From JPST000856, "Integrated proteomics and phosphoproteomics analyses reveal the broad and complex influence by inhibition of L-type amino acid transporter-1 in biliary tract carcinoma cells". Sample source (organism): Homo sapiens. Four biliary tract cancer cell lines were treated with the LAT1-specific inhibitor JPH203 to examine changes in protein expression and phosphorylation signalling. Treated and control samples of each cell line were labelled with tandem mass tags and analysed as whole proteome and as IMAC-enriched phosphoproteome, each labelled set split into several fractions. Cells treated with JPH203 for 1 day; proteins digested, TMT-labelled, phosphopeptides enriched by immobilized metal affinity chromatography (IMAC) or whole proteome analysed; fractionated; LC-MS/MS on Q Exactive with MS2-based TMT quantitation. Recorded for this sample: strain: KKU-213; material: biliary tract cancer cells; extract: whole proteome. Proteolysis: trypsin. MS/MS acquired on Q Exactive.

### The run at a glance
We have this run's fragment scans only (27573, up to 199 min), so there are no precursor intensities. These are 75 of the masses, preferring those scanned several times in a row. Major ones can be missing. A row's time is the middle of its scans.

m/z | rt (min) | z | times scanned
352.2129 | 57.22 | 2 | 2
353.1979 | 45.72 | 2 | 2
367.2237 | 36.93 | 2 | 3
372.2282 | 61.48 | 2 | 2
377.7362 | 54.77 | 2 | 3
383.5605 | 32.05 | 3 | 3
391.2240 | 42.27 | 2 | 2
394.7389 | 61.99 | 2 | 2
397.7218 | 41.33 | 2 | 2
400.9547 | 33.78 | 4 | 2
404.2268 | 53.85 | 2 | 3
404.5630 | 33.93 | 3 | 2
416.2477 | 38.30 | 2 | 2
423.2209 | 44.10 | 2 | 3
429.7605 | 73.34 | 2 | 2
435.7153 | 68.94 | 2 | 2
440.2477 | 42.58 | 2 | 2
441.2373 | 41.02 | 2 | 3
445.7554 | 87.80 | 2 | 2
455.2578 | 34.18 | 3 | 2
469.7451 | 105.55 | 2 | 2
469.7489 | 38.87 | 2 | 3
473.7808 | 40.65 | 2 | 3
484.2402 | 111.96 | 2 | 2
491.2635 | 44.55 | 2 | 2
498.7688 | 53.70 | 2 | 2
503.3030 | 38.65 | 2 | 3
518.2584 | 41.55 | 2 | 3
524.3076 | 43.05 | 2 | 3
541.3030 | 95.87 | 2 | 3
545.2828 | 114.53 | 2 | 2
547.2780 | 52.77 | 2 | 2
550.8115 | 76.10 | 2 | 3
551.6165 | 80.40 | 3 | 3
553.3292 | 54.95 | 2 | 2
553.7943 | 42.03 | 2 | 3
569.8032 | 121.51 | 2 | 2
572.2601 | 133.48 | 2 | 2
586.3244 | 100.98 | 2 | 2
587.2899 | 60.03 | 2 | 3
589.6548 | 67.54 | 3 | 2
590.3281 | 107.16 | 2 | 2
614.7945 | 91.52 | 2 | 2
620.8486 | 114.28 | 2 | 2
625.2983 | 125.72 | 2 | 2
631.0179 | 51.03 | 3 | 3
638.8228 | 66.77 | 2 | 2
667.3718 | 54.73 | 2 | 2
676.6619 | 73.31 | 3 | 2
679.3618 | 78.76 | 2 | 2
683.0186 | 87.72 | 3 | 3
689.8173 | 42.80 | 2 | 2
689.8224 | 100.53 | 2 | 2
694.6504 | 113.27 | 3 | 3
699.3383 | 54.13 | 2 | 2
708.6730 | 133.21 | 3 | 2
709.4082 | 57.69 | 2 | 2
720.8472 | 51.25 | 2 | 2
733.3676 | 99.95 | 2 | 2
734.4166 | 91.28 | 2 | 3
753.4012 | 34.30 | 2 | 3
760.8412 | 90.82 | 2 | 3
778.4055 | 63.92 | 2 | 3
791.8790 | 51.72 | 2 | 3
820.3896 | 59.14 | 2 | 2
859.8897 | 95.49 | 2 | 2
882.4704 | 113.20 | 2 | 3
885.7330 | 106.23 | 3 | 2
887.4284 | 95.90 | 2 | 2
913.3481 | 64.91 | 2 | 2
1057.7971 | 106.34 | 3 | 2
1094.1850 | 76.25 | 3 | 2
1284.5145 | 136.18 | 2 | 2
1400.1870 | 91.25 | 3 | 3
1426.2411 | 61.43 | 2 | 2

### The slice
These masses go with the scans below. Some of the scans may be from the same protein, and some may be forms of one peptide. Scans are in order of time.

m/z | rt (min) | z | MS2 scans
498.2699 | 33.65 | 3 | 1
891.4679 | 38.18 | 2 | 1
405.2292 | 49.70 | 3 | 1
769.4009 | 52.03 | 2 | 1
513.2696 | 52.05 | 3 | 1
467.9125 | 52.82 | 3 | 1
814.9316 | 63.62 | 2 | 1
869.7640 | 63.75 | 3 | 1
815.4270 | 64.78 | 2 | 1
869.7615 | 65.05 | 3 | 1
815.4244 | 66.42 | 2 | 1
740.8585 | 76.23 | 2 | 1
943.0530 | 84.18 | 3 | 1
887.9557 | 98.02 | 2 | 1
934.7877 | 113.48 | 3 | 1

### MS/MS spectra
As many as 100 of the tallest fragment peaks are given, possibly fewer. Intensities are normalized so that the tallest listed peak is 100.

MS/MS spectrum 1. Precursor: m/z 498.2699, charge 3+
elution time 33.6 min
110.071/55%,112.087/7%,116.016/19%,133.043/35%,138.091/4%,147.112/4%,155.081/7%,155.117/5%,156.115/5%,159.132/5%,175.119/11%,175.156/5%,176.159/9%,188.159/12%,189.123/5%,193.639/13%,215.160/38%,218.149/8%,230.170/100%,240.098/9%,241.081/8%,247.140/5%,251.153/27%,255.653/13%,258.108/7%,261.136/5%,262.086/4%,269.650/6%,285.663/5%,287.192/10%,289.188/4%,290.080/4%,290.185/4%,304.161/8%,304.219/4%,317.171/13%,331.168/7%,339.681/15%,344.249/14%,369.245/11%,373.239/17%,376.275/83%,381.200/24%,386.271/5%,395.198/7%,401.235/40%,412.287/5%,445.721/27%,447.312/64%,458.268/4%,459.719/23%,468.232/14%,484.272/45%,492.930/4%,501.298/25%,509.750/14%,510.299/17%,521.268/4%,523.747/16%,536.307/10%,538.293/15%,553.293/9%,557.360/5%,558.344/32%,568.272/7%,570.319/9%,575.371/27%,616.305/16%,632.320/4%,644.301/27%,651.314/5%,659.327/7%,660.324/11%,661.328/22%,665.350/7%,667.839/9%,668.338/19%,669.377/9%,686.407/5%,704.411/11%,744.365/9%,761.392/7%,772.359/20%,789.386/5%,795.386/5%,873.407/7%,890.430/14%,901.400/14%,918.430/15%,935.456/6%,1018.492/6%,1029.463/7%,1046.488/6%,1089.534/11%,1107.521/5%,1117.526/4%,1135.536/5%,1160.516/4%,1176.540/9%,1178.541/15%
Best hit: [TMT6plex]-RDC[Carbamidomethyl]QEQAK[TMT6plex], very high
From: Nucleoprotein TPR (TPR, P12270)
Assignments: 376.275 [y1]; 447.312 [y2]; 575.371 [y3]; 704.411 [y4]; 1107.521 [y7]; 386.271 [b1]; 193.639 [b1++]; 501.298 [b2]; 251.153 [b2++]; 661.328 [b3]; 331.168 [b3++]; 789.386 [b4]; 395.198 [b4++]; 918.430 [b5]; 459.719 [b5++]; 1046.488 [b6]; 523.747 [b6++]; 1117.526 [b7]; 557.360 [y3-H2O]; 558.344 [y3-NH3]; 686.407 [y4-H2O]; 484.272 [b2-NH3]; 644.301 [b3-NH3]; 772.359 [b4-NH3]; 901.400 [b5-NH3]; 1029.463 [b6-NH3]; 761.392 [a4]; 890.430 [a5]; 1018.492 [a6]; 1089.534 [a7]; 112.087 [Imm-R-NH3]; 133.043 [Imm-C(cam)]; 230.170 [tag ion]

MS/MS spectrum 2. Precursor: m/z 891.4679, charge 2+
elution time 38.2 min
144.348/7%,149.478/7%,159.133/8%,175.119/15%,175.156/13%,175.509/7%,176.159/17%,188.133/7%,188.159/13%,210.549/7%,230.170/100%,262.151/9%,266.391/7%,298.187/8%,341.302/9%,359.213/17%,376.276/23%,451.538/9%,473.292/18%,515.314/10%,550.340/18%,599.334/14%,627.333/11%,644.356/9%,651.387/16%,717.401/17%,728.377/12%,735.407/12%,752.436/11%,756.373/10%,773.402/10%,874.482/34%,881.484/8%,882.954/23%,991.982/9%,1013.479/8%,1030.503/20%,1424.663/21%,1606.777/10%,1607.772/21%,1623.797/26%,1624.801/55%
Best hit: [TMT6plex]-EREEQETTSSK[TMT6plex], very high
From: Nucleoprotein TPR (TPR, P12270)
Assignments: 376.276 [y1]; 550.340 [y3]; 651.387 [y4]; 752.436 [y5]; 881.484 [y6]; 359.213 [b1]; 515.314 [b2]; 644.356 [b3]; 773.402 [b4]; 1030.503 [b6]; 735.407 [y5-NH3]; 627.333 [b3-NH3]; 756.373 [b4-NH3]; 1013.479 [b6-NH3]; 882.954 [p-NH3++]; 230.170 [tag ion]

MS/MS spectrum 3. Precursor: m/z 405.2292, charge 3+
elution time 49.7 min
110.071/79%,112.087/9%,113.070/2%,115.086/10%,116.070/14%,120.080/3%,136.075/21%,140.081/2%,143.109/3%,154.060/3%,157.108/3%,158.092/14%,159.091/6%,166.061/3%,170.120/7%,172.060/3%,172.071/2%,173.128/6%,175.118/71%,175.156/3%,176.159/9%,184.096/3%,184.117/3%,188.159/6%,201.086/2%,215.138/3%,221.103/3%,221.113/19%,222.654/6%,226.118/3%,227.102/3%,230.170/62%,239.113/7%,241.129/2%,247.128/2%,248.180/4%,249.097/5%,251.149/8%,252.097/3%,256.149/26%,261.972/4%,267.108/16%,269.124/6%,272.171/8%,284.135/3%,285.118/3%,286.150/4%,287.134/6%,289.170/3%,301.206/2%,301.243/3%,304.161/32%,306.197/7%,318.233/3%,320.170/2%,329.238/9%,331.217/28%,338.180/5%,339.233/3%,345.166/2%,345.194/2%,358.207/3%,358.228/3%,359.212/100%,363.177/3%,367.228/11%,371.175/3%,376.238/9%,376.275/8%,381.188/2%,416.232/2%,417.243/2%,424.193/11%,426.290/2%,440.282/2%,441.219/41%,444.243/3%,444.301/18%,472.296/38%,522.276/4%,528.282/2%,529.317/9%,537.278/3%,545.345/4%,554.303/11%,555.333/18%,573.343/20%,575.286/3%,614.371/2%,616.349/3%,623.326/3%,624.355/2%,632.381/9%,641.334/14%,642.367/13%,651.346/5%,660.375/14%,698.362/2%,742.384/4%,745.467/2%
Best hit: [TMT6plex]-EITSLHER, very high
From: Nucleoprotein TPR (TPR, P12270)
Assignments: 175.118 [y1]; 304.161 [y2]; 441.219 [y3]; 221.113 [y3++]; 554.303 [y4]; 641.334 [y5]; 742.384 [y6]; 359.212 [b1]; 472.296 [b2]; 573.343 [b3]; 660.375 [b4]; 157.108 [y1-H2O]; 158.092 [y1-NH3]; 286.150 [y2-H2O]; 287.134 [y2-NH3]; 424.193 [y3-NH3]; 537.278 [y4-NH3]; 623.326 [y5-H2O]; 555.333 [b3-H2O]; 642.367 [b4-H2O]; 331.217 [a1]; 444.301 [a2]; 545.345 [a3]; 632.381 [a4]; 215.138 [IT internal]; 239.113 [HE-CO internal]; 249.097 [HE-H2O internal]; 251.149 [LH internal]; 267.108 [HE internal]; 320.170 [SLH-H2O internal]; 338.180 [SLH internal]; 110.071 [Imm-H]; 112.087 [Imm-R-NH3]; 230.170 [tag ion]

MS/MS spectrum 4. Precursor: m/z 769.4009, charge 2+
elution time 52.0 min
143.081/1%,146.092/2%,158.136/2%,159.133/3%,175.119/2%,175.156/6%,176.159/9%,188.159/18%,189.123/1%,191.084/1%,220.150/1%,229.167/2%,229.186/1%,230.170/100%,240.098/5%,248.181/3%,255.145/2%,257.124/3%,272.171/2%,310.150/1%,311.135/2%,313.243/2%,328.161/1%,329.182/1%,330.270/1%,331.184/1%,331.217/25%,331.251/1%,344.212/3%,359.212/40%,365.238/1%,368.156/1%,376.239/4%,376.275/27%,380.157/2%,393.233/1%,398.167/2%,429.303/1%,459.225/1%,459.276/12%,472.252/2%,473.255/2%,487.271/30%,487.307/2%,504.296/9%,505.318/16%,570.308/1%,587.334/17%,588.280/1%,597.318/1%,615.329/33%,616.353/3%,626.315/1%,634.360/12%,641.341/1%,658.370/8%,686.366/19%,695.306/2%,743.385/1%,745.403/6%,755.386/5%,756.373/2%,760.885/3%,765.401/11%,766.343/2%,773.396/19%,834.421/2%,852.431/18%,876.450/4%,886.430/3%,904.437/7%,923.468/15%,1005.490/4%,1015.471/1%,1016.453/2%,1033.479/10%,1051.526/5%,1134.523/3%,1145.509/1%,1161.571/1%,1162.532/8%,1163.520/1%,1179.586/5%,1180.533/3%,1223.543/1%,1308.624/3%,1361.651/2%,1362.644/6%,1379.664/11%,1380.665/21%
Best hit: [TMT6plex]-EQQASMEEK[TMT6plex], very high
From: Nucleoprotein TPR (TPR, P12270)
Assignments: 376.275 [y1]; 505.318 [y2]; 634.360 [y3]; 765.401 [y4]; 852.431 [y5]; 923.468 [y6]; 1051.526 [y7]; 1179.586 [y8]; 359.212 [b1]; 487.271 [b2]; 615.329 [b3]; 686.366 [b4]; 773.396 [b5]; 904.437 [b6]; 1033.479 [b7]; 1162.532 [b8]; 487.307 [y2-H2O]; 616.353 [y3-H2O]; 834.421 [y5-H2O]; 1161.571 [y8-H2O]; 597.318 [b3-H2O]; 755.386 [b5-H2O]; 756.373 [b5-NH3]; 886.430 [b6-H2O]; 1015.471 [b7-H2O]; 1016.453 [b7-NH3]; 331.217 [a1]; 459.276 [a2]; 587.334 [a3]; 658.370 [a4]; 745.403 [a5]; 1005.490 [a7]; 1134.523 [a8]; 760.885 [p-NH3++]; 257.124 [QQ internal]; 328.161 [QQA internal]; 230.170 [tag ion]

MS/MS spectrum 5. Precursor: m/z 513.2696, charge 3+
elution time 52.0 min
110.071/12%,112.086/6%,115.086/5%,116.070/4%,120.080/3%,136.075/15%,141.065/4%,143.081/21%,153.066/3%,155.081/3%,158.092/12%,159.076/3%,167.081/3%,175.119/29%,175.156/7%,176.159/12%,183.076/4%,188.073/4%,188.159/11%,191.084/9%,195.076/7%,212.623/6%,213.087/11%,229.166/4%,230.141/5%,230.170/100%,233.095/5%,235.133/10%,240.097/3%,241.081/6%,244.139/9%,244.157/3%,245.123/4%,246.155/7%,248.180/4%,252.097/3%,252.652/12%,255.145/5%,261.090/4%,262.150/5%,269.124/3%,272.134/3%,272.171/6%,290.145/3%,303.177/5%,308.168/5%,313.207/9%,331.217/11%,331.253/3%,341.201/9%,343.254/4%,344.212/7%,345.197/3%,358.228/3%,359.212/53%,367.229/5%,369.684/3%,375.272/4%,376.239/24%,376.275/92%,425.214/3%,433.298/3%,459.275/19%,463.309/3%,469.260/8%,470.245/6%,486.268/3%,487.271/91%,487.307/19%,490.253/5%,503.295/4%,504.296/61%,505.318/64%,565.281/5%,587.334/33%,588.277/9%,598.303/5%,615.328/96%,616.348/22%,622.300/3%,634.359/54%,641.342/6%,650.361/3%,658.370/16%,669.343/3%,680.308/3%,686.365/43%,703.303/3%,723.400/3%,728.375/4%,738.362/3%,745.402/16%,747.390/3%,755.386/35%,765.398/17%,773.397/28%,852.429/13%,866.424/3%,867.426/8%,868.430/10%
Same neutral mass as scan 4, in a different charge state and at about the same time. The peaks in common include scan 4's b3, b4, b5, y1, y2, y3, y4 and y5.
Best hit: [TMT6plex]-EQQASMEEK[TMT6plex], very high
From: Nucleoprotein TPR (TPR, P12270)
Assignments: 376.275 [y1]; 505.318 [y2]; 634.359 [y3]; 765.398 [y4]; 852.429 [y5]; 359.212 [b1]; 487.271 [b2]; 615.328 [b3]; 686.365 [b4]; 773.397 [b5]; 487.307 [y2-H2O]; 244.157 [y2-H2O++]; 616.348 [y3-H2O]; 747.390 [y4-H2O]; 469.260 [b2-H2O]; 470.245 [b2-NH3]; 598.303 [b3-NH3]; 669.343 [b4-NH3]; 755.386 [b5-H2O]; 331.217 [a1]; 459.275 [a2]; 587.334 [a3]; 658.370 [a4]; 745.402 [a5]; 141.065 [AS-H2O internal]; 159.076 [AS internal]; 233.095 [ME-CO internal]; 261.090 [ME internal]; 230.170 [tag ion]

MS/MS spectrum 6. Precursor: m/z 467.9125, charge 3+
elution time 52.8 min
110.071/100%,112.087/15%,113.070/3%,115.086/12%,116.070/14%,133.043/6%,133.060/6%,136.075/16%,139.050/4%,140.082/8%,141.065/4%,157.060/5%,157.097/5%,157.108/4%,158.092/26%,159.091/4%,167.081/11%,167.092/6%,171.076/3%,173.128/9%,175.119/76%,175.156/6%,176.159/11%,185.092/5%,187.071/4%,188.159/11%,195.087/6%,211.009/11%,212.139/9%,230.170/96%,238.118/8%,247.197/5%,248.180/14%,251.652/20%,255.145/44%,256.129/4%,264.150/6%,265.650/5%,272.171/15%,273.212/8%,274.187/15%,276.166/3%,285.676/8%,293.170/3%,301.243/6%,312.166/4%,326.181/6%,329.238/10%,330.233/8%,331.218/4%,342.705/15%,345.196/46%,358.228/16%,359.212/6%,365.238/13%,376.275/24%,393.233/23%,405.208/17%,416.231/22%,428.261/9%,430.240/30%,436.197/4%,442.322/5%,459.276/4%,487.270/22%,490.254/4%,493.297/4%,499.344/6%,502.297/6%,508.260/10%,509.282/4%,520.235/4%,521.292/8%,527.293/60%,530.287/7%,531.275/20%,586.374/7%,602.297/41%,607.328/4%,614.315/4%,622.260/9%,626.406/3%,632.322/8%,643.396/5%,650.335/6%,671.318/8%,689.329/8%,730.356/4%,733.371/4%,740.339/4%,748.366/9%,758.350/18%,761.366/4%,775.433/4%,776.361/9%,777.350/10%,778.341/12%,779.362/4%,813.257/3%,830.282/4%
Best hit: [TMT6plex]-N[Deamidated]AADSSVPSAPR, very high
From: Kunitz-type protease inhibitor 2 (SPINT2, O43291)
Assignments: 175.119 [y1]; 272.171 [y2]; 430.240 [y4]; 527.293 [y5]; 264.150 [y5++]; 345.196 [b1]; 416.231 [b2]; 487.270 [b3]; 602.297 [b4]; 689.329 [b5]; 776.361 [b6]; 157.108 [y1-H2O]; 158.092 [y1-NH3]; 255.145 [y2-NH3]; 326.181 [y3-NH3]; 509.282 [y5-H2O]; 671.318 [b5-H2O]; 758.350 [b6-H2O]; 459.276 [a3]; 748.366 [a6]; 238.118 [PSA-H2O internal]; 256.129 [PSA internal]; 112.087 [Imm-R-NH3]; 230.170 [tag ion]

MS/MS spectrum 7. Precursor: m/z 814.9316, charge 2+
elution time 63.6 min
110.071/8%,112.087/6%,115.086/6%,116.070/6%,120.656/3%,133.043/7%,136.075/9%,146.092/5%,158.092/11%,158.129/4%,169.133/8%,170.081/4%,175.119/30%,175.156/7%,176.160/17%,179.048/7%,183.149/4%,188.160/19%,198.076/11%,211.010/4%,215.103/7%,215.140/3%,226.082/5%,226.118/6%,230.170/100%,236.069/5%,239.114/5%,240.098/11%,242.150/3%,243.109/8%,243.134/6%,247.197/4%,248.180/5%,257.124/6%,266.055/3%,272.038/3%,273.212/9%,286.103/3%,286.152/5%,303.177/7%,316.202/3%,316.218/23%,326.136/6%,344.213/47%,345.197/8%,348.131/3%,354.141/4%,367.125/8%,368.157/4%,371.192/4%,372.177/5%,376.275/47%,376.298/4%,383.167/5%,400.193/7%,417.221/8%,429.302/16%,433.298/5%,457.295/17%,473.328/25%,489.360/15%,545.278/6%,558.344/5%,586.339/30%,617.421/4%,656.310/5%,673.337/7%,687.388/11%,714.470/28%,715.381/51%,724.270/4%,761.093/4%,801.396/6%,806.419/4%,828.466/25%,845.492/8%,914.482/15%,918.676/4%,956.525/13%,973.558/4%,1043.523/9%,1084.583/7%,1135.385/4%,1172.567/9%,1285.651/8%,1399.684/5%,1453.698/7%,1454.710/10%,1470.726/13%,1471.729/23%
Best hit: [TMT6plex]-NIEELQQQNQR, very high
From: Nucleoprotein TPR (TPR, P12270)
Assignments: 175.119 [y1]; 303.177 [y2]; 417.221 [y3]; 545.278 [y4]; 673.337 [y5]; 801.396 [y6]; 914.482 [y7]; 1043.523 [y8]; 1172.567 [y9]; 1285.651 [y10]; 344.213 [b1]; 457.295 [b2]; 586.339 [b3]; 715.381 [b4]; 828.466 [b5]; 956.525 [b6]; 1084.583 [b7]; 158.092 [y1-NH3]; 286.152 [y2-NH3]; 400.193 [y3-NH3]; 656.310 [y5-NH3]; 316.218 [a1]; 429.302 [a2]; 558.344 [a3]; 687.388 [a4]; 806.419 [p-NH3++]; 371.192 [ELQ internal]; 372.177 [IEE internal]; 112.087 [Imm-R-NH3]; 230.170 [tag ion]

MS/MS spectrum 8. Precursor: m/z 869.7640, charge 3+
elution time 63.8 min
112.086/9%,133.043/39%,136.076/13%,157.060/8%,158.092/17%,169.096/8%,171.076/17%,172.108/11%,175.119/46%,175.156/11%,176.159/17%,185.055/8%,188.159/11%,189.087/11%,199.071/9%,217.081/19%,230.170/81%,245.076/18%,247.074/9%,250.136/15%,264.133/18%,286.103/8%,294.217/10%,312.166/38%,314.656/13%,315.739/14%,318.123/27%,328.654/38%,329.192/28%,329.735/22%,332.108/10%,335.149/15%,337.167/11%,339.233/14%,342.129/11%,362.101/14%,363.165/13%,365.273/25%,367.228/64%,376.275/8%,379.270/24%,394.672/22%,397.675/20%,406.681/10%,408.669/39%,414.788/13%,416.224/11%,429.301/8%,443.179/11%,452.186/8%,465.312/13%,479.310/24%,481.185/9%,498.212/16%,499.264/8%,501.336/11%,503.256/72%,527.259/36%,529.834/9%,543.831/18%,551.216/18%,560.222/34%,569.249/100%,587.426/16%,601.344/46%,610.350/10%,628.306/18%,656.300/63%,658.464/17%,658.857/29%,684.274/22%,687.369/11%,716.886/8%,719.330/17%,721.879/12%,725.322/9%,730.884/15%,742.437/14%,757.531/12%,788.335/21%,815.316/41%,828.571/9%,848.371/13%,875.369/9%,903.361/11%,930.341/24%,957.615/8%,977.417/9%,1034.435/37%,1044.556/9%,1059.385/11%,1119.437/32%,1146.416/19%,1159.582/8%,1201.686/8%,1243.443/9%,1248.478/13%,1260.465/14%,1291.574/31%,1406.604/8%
Best hit: [TMT6plex]-K[TMT6plex]AVAEEDN[Deamidated]GSIGEETDSSPGR, very high
From: Stromal interaction molecule 1 (STIM1, Q13586)
Assignments: 175.119 [y1]; 329.192 [y3]; 416.224 [y4]; 503.256 [y5]; 719.330 [y7]; 848.371 [y8]; 977.417 [y9]; 1034.435 [y10]; 1291.574 [y13]; 1406.604 [y14]; 587.426 [b1]; 294.217 [b1++]; 658.464 [b2]; 329.735 [b2++]; 757.531 [b3]; 379.270 [b3++]; 828.571 [b4]; 414.788 [b4++]; 957.615 [b5]; 479.310 [b5++]; 543.831 [b6++]; 1201.686 [b7]; 601.344 [b7++]; 658.857 [b8++]; 687.369 [b9++]; 730.884 [b10++]; 158.092 [y1-NH3]; 312.166 [y3-NH3]; 721.879 [b10-H2O++]; 112.086 [Imm-R-NH3]; 230.170 [tag ion]

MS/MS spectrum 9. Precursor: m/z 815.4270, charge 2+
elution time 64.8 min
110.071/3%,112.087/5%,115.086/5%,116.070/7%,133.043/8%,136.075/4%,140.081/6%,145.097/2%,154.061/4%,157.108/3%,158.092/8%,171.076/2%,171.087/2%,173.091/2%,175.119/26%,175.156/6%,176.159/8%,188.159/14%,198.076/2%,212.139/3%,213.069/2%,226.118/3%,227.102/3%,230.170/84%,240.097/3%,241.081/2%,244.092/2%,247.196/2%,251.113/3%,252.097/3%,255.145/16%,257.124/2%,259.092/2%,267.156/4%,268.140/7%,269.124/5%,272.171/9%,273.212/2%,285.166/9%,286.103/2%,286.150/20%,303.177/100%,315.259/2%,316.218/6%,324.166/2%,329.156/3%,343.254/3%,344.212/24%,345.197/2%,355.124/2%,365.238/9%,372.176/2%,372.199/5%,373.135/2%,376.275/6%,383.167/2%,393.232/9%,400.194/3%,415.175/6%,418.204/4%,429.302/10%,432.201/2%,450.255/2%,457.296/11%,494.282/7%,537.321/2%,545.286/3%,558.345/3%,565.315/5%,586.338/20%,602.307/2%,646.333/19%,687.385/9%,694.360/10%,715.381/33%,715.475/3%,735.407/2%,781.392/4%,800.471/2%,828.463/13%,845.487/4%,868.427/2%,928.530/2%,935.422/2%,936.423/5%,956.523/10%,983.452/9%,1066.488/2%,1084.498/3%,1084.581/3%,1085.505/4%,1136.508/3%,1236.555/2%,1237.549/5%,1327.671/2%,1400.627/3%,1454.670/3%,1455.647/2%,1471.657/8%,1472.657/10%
Relative to scan 7, this peptide measures about 0.99 Da heavier. Recurring here: scan 7's b2, b3, b4, b5, b6, b7, y1 and y2. Shifted by that mass: scan 7's y3 to 418.204.
Best hit: [TMT6plex]-NIEELQQQN[Deamidated]QR, very high
From: Nucleoprotein TPR (TPR, P12270)
Assignments: 175.119 [y1]; 303.177 [y2]; 418.204 [y3]; 344.212 [b1]; 457.296 [b2]; 586.338 [b3]; 715.381 [b4]; 828.463 [b5]; 956.523 [b6]; 1084.581 [b7]; 1327.671 [b9]; 157.108 [y1-H2O]; 158.092 [y1-NH3]; 285.166 [y2-H2O]; 286.150 [y2-NH3]; 400.194 [y3-H2O]; 316.218 [a1]; 429.302 [a2]; 558.345 [a3]; 687.385 [a4]; 800.471 [a5]; 928.530 [a6]; 241.081 [EE-H2O internal]; 244.092 [QN[Deamidated] internal]; 257.124 [QQ internal]; 259.092 [EE internal]; 372.176 [IEE internal]; 112.087 [Imm-R-NH3]; 230.170 [tag ion]

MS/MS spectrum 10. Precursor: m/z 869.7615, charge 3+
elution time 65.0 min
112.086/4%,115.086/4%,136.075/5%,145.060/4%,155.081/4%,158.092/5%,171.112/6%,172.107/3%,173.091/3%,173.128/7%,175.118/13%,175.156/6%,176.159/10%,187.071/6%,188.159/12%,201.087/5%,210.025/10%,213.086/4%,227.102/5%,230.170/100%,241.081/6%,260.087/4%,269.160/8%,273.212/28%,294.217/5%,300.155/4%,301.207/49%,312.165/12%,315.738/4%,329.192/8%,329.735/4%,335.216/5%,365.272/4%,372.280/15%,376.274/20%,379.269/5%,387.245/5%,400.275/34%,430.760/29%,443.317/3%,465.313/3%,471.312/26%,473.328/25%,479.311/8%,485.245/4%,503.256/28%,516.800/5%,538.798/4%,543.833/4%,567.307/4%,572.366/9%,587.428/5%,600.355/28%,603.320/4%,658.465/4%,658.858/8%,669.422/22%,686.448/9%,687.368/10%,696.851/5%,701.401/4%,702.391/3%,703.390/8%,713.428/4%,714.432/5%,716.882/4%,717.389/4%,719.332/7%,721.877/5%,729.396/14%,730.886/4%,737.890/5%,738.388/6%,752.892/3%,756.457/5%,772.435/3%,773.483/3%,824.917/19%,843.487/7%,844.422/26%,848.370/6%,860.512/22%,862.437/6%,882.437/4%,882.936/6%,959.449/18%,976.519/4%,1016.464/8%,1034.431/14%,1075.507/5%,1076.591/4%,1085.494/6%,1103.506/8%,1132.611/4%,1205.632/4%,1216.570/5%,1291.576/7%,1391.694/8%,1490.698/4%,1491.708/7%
Best hit: [TMT6plex]-AVAEEDN[Deamidated]GSIGEETDSSPGRK[TMT6plex], very high
From: Stromal interaction molecule 1 (STIM1, Q13586)
Assignments: 376.274 [y1]; 686.448 [y4]; 773.483 [y5]; 387.245 [y5++]; 860.512 [y6]; 430.760 [y6++]; 1076.591 [y8]; 538.798 [y8++]; 1205.632 [y9]; 603.320 [y9++]; 1391.694 [y11]; 752.892 [y12++]; 824.917 [y14++]; 882.437 [y15++]; 301.207 [b1]; 400.275 [b2]; 471.312 [b3]; 600.355 [b4]; 729.396 [b5]; 844.422 [b6]; 959.449 [b7]; 1016.464 [b8]; 1103.506 [b9]; 572.366 [y3-NH3]; 669.422 [y4-NH3]; 335.216 [y4-NH3++]; 756.457 [y5-NH3]; 843.487 [y6-NH3]; 1085.494 [b9-H2O]; 273.212 [a1]; 372.280 [a2]; 443.317 [a3]; 701.401 [a5]; 1075.507 [a9]; 145.060 [GS internal]; 155.081 [PG internal]; 171.112 [VA internal]; 173.091 [AE-CO internal]; 187.071 [GE internal]; 201.087 [AE internal]; 260.087 [N[Deamidated]GS internal]; 300.155 [VAE internal]; 112.086 [Imm-R-NH3]; 230.170 [tag ion]; 882.936 [y15++ isotope]

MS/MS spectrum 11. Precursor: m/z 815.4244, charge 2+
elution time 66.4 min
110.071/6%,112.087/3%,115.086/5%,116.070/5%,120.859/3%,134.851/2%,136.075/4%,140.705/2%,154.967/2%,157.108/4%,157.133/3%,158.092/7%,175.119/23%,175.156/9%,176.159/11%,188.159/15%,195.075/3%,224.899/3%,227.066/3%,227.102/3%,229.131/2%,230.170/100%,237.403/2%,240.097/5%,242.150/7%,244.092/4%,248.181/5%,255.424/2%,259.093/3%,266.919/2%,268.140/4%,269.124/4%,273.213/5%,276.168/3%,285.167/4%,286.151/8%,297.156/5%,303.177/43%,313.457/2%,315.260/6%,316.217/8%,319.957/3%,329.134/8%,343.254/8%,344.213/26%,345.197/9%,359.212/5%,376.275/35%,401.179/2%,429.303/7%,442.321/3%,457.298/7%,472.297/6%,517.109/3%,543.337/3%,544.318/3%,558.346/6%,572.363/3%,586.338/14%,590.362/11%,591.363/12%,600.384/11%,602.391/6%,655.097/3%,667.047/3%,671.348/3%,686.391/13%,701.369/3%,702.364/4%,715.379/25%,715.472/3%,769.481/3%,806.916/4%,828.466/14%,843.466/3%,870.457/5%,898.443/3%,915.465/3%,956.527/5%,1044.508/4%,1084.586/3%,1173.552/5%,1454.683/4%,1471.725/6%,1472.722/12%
The same precursor as scan 9, but 2 min later. The peaks in common include scan 9's b2, b3, b4, b5, b6, b7, y1 and y2.
Best hit: [TMT6plex]-NIEELQQQN[Deamidated]QR, very high
From: Nucleoprotein TPR (TPR, P12270)
Assignments: 175.119 [y1]; 303.177 [y2]; 915.465 [y7]; 1044.508 [y8]; 1173.552 [y9]; 344.213 [b1]; 457.298 [b2]; 586.338 [b3]; 715.379 [b4]; 828.466 [b5]; 956.527 [b6]; 1084.586 [b7]; 157.108 [y1-H2O]; 158.092 [y1-NH3]; 285.167 [y2-H2O]; 286.151 [y2-NH3]; 401.179 [y3-NH3]; 898.443 [y7-NH3]; 316.217 [a1]; 429.303 [a2]; 558.346 [a3]; 806.916 [p-NH3++]; 112.087 [Imm-R-NH3]; 230.170 [tag ion]

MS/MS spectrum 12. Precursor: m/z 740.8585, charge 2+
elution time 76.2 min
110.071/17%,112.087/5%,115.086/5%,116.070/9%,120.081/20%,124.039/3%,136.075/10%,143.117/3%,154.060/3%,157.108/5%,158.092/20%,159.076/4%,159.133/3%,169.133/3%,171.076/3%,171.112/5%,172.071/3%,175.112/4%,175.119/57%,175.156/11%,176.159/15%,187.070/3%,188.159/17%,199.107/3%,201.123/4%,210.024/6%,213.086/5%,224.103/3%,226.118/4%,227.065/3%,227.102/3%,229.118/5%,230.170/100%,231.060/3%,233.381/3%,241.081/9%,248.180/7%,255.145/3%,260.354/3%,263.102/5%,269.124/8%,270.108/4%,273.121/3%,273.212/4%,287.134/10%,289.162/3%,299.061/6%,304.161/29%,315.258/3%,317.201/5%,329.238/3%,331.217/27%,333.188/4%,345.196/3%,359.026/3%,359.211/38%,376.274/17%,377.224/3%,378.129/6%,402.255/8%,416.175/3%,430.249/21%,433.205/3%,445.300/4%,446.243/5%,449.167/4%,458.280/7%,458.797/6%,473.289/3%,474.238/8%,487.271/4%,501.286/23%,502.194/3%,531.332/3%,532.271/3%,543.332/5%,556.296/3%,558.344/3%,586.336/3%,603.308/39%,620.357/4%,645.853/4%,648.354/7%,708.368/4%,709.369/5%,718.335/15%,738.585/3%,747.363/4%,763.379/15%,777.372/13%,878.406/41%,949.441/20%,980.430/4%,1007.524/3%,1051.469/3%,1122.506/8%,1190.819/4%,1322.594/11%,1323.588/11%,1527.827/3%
Best hit: [TMT6plex]-EAAFDDAVEER, very high
From: Histone-binding protein RBBP4 (RBBP4, Q09028)
Assignments: 175.119 [y1]; 304.161 [y2]; 433.205 [y3]; 532.271 [y4]; 603.308 [y5]; 718.335 [y6]; 980.430 [y8]; 1051.469 [y9]; 1122.506 [y10]; 359.211 [b1]; 430.249 [b2]; 501.286 [b3]; 648.354 [b4]; 763.379 [b5]; 878.406 [b6]; 949.441 [b7]; 157.108 [y1-H2O]; 158.092 [y1-NH3]; 287.134 [y2-NH3]; 416.175 [y3-NH3]; 331.217 [a1]; 402.255 [a2]; 473.289 [a3]; 620.357 [a4]; 143.117 [AV-CO internal]; 159.076 [DA-CO internal]; 171.112 [AV internal]; 187.070 [DA internal]; 201.123 [VE-CO internal]; 229.118 [VE internal]; 231.060 [DD internal]; 263.102 [FD internal]; 378.129 [FDD internal]; 449.167 [AFDD internal]; 112.087 [Imm-R-NH3]; 120.081 [Imm-F]; 230.170 [tag ion]

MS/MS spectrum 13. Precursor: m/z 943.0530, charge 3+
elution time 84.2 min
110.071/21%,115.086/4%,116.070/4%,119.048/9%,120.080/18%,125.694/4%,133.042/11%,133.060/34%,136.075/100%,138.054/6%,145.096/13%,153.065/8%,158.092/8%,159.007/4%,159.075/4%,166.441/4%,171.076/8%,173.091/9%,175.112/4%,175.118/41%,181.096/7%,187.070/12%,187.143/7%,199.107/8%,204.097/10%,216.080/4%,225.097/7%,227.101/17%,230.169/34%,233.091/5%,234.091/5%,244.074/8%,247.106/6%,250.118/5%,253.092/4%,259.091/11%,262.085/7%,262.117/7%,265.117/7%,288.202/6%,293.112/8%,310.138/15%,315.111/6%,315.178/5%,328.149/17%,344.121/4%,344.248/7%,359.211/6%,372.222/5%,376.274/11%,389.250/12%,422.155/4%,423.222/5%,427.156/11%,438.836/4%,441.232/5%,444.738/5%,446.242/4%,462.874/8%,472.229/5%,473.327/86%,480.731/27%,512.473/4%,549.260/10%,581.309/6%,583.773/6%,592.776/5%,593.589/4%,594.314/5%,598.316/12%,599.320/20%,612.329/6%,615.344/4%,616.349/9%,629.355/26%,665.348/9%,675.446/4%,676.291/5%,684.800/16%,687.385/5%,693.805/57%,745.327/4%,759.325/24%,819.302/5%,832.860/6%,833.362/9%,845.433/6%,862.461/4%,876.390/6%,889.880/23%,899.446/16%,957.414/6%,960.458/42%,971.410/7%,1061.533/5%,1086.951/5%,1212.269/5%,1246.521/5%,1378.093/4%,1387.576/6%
Best hit: [TMT6plex]-RQDSEDHSSDMFNYEEYC[Carbamidomethyl]TAN, very high
From: Kunitz-type protease inhibitor 2 (SPINT2, O43291)
Assignments: 133.060 [y1]; 204.097 [y2]; 629.355 [b3]; 315.178 [b3++]; 845.433 [b5]; 423.222 [b5++]; 960.458 [b6]; 480.731 [b6++]; 549.260 [b7++]; 592.776 [b8++]; 693.805 [b10++]; 759.325 [b11++]; 832.860 [b12++]; 889.880 [b13++]; 971.410 [b14++]; 187.070 [y2-NH3]; 612.329 [b3-NH3]; 583.773 [b8-H2O++]; 684.800 [b10-H2O++]; 145.096 [TA-CO internal]; 173.091 [TA internal]; 225.097 [HS internal]; 234.091 [C[Carbamidomethyl]T-CO internal]; 244.074 [C[Carbamidomethyl]T-H2O internal]; 253.092 [DH internal]; 259.091 [EE internal]; 262.085 [C[Carbamidomethyl]T internal]; 262.117 [FN internal]; 265.117 [YE-CO internal]; 293.112 [YE internal]; 422.155 [YEE internal]; 427.156 [DHSS internal]; 110.071 [Imm-H]; 120.080 [Imm-F]; 133.042 [Imm-C(cam)]; 136.075 [Imm-Y]; 230.169 [tag ion]; 833.362 [b12++ isotope]

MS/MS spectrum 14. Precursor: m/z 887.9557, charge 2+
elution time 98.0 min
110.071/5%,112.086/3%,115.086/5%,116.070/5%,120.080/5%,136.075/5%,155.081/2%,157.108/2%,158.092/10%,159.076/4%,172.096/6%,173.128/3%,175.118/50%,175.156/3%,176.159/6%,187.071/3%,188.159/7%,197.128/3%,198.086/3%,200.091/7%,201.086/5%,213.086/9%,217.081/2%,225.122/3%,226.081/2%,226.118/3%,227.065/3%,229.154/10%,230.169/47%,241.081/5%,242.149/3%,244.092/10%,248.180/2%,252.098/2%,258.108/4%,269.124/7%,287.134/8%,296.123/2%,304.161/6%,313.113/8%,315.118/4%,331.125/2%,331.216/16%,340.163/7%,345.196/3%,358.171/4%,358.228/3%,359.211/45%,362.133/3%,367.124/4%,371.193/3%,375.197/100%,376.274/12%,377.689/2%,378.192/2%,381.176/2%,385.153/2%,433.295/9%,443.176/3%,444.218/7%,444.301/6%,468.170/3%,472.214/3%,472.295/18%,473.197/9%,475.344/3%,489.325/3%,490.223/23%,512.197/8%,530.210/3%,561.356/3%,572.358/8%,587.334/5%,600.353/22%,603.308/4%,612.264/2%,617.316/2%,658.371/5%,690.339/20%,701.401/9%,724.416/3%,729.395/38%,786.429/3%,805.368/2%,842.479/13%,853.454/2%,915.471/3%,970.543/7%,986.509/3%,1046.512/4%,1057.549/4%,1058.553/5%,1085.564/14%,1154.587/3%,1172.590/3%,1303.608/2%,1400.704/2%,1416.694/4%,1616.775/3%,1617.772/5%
Best hit: [TMT6plex]-ELQELQDSLN[Deamidated]AER, very high
From: Nucleoprotein TPR (TPR, P12270)
Assignments: 175.118 [y1]; 304.161 [y2]; 375.197 [y3]; 490.223 [y4]; 603.308 [y5]; 690.339 [y6]; 805.368 [y7]; 1046.512 [y9]; 1303.608 [y11]; 1416.694 [y12]; 359.211 [b1]; 472.295 [b2]; 600.353 [b3]; 729.395 [b4]; 842.479 [b5]; 970.543 [b6]; 1085.564 [b7]; 1172.590 [b8]; 1400.704 [b10]; 157.108 [y1-H2O]; 158.092 [y1-NH3]; 287.134 [y2-NH3]; 358.171 [y3-NH3]; 472.214 [y4-H2O]; 473.197 [y4-NH3]; 1154.587 [b8-H2O]; 331.216 [a1]; 444.301 [a2]; 572.358 [a3]; 701.401 [a4]; 159.076 [N[Deamidated]A-CO internal]; 187.071 [N[Deamidated]A internal]; 201.086 [AE internal]; 242.149 [LQ internal]; 244.092 [QD internal]; 258.108 [QE internal]; 313.113 [QDS-H2O internal]; 331.125 [QDS internal]; 371.193 [LQE internal]; 112.086 [Imm-R-NH3]; 230.169 [tag ion]

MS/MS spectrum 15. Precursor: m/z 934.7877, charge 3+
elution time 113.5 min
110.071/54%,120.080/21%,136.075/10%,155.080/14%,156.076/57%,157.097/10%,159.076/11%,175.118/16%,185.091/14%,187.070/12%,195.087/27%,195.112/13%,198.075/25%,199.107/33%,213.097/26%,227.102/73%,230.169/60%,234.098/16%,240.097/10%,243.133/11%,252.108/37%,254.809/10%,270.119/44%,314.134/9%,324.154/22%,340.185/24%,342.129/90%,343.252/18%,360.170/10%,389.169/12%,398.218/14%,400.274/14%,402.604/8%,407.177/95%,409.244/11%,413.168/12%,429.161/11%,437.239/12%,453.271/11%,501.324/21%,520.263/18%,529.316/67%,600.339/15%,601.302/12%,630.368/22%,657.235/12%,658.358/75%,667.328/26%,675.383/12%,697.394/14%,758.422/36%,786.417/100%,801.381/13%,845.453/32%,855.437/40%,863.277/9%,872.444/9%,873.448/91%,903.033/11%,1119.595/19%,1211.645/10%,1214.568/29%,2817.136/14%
Best hit: [TMT6plex]-IGEEQSPEDAEDGPPELLFIHGGH, very high
From: Histone-binding protein RBBP4 (RBBP4, Q09028)
Assignments: 156.076 [y1]; 213.097 [y2]; 270.119 [y3]; 407.177 [y4]; 520.263 [y5]; 667.328 [y6]; 1119.595 [y10]; 343.252 [b1]; 400.274 [b2]; 529.316 [b3]; 658.358 [b4]; 786.417 [b5]; 873.448 [b6]; 1214.568 [b9]; 195.087 [y2-H2O]; 252.108 [y3-H2O]; 389.169 [y4-H2O]; 855.437 [b6-H2O]; 501.324 [a3]; 630.368 [a4]; 758.422 [a5]; 845.453 [a6]; 155.080 [GP internal]; 157.097 [SP-CO internal]; 159.076 [GE-CO internal]; 185.091 [SP internal]; 187.070 [GE internal]; 195.112 [PP internal]; 199.107 [PE-CO internal]; 227.102 [PE internal]; 243.133 [EL internal]; 314.134 [SPE internal]; 324.154 [PPE internal]; 340.185 [PEL internal]; 342.129 [PED internal]; 398.218 [FIH internal]; 413.168 [PEDA internal]; 429.161 [SPED internal]; 437.239 [PPEL internal]; 453.271 [PELL internal]; 600.339 [PELLF internal]; 657.235 [PEDAED internal]; 110.071 [Imm-H]; 120.080 [Imm-F]; 230.169 [tag ion]

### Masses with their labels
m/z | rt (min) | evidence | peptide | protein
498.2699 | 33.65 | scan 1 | [TMT6plex]-RDC[Carbamidomethyl]QEQAK[TMT6plex] | TPR
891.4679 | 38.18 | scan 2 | [TMT6plex]-EREEQETTSSK[TMT6plex] | TPR
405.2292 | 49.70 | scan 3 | [TMT6plex]-EITSLHER | TPR
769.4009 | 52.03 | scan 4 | [TMT6plex]-EQQASMEEK[TMT6plex] | TPR
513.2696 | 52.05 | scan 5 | [TMT6plex]-EQQASMEEK[TMT6plex] | TPR
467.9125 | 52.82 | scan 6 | [TMT6plex]-N[Deamidated]AADSSVPSAPR | SPINT2
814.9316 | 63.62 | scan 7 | [TMT6plex]-NIEELQQQNQR | TPR
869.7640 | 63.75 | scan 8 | [TMT6plex]-K[TMT6plex]AVAEEDN[Deamidated]GSIGEETDSSPGR | STIM1
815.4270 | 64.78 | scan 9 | [TMT6plex]-NIEELQQQN[Deamidated]QR | TPR
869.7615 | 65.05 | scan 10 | [TMT6plex]-AVAEEDN[Deamidated]GSIGEETDSSPGRK[TMT6plex] | STIM1
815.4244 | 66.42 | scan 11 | [TMT6plex]-NIEELQQQN[Deamidated]QR | TPR
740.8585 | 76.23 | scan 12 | [TMT6plex]-EAAFDDAVEER | RBBP4
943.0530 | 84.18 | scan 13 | [TMT6plex]-RQDSEDHSSDMFNYEEYC[Carbamidomethyl]TAN | SPINT2
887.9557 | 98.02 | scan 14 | [TMT6plex]-ELQELQDSLN[Deamidated]AER | TPR
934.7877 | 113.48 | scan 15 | [TMT6plex]-IGEEQSPEDAEDGPPELLFIHGGH | RBBP4

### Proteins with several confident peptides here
- Scans 1, 2, 3, 4, 5, 7, 9, 11 and 14: 6 peptides of Nucleoprotein TPR (TPR, P12270). These scans cover residues 266-274, 542-552, 565-575, 738-745, 1066-1073 and 1234-1246 of its 2363 residues.
- Scans 6 and 13: 2 peptides of Kunitz-type protease inhibitor 2 (SPINT2, O43291). These scans cover residues 104-136 of its 252 residues.
- Scans 8 and 10: 2 peptides of Stromal interaction molecule 1 (STIM1, Q13586). These scans cover residues 651-672 of its 685 residues.
- Scans 12 and 15: 2 peptides of Histone-binding protein RBBP4 (RBBP4, Q09028). These scans cover residues 5-15 and 350-373 of its 425 residues.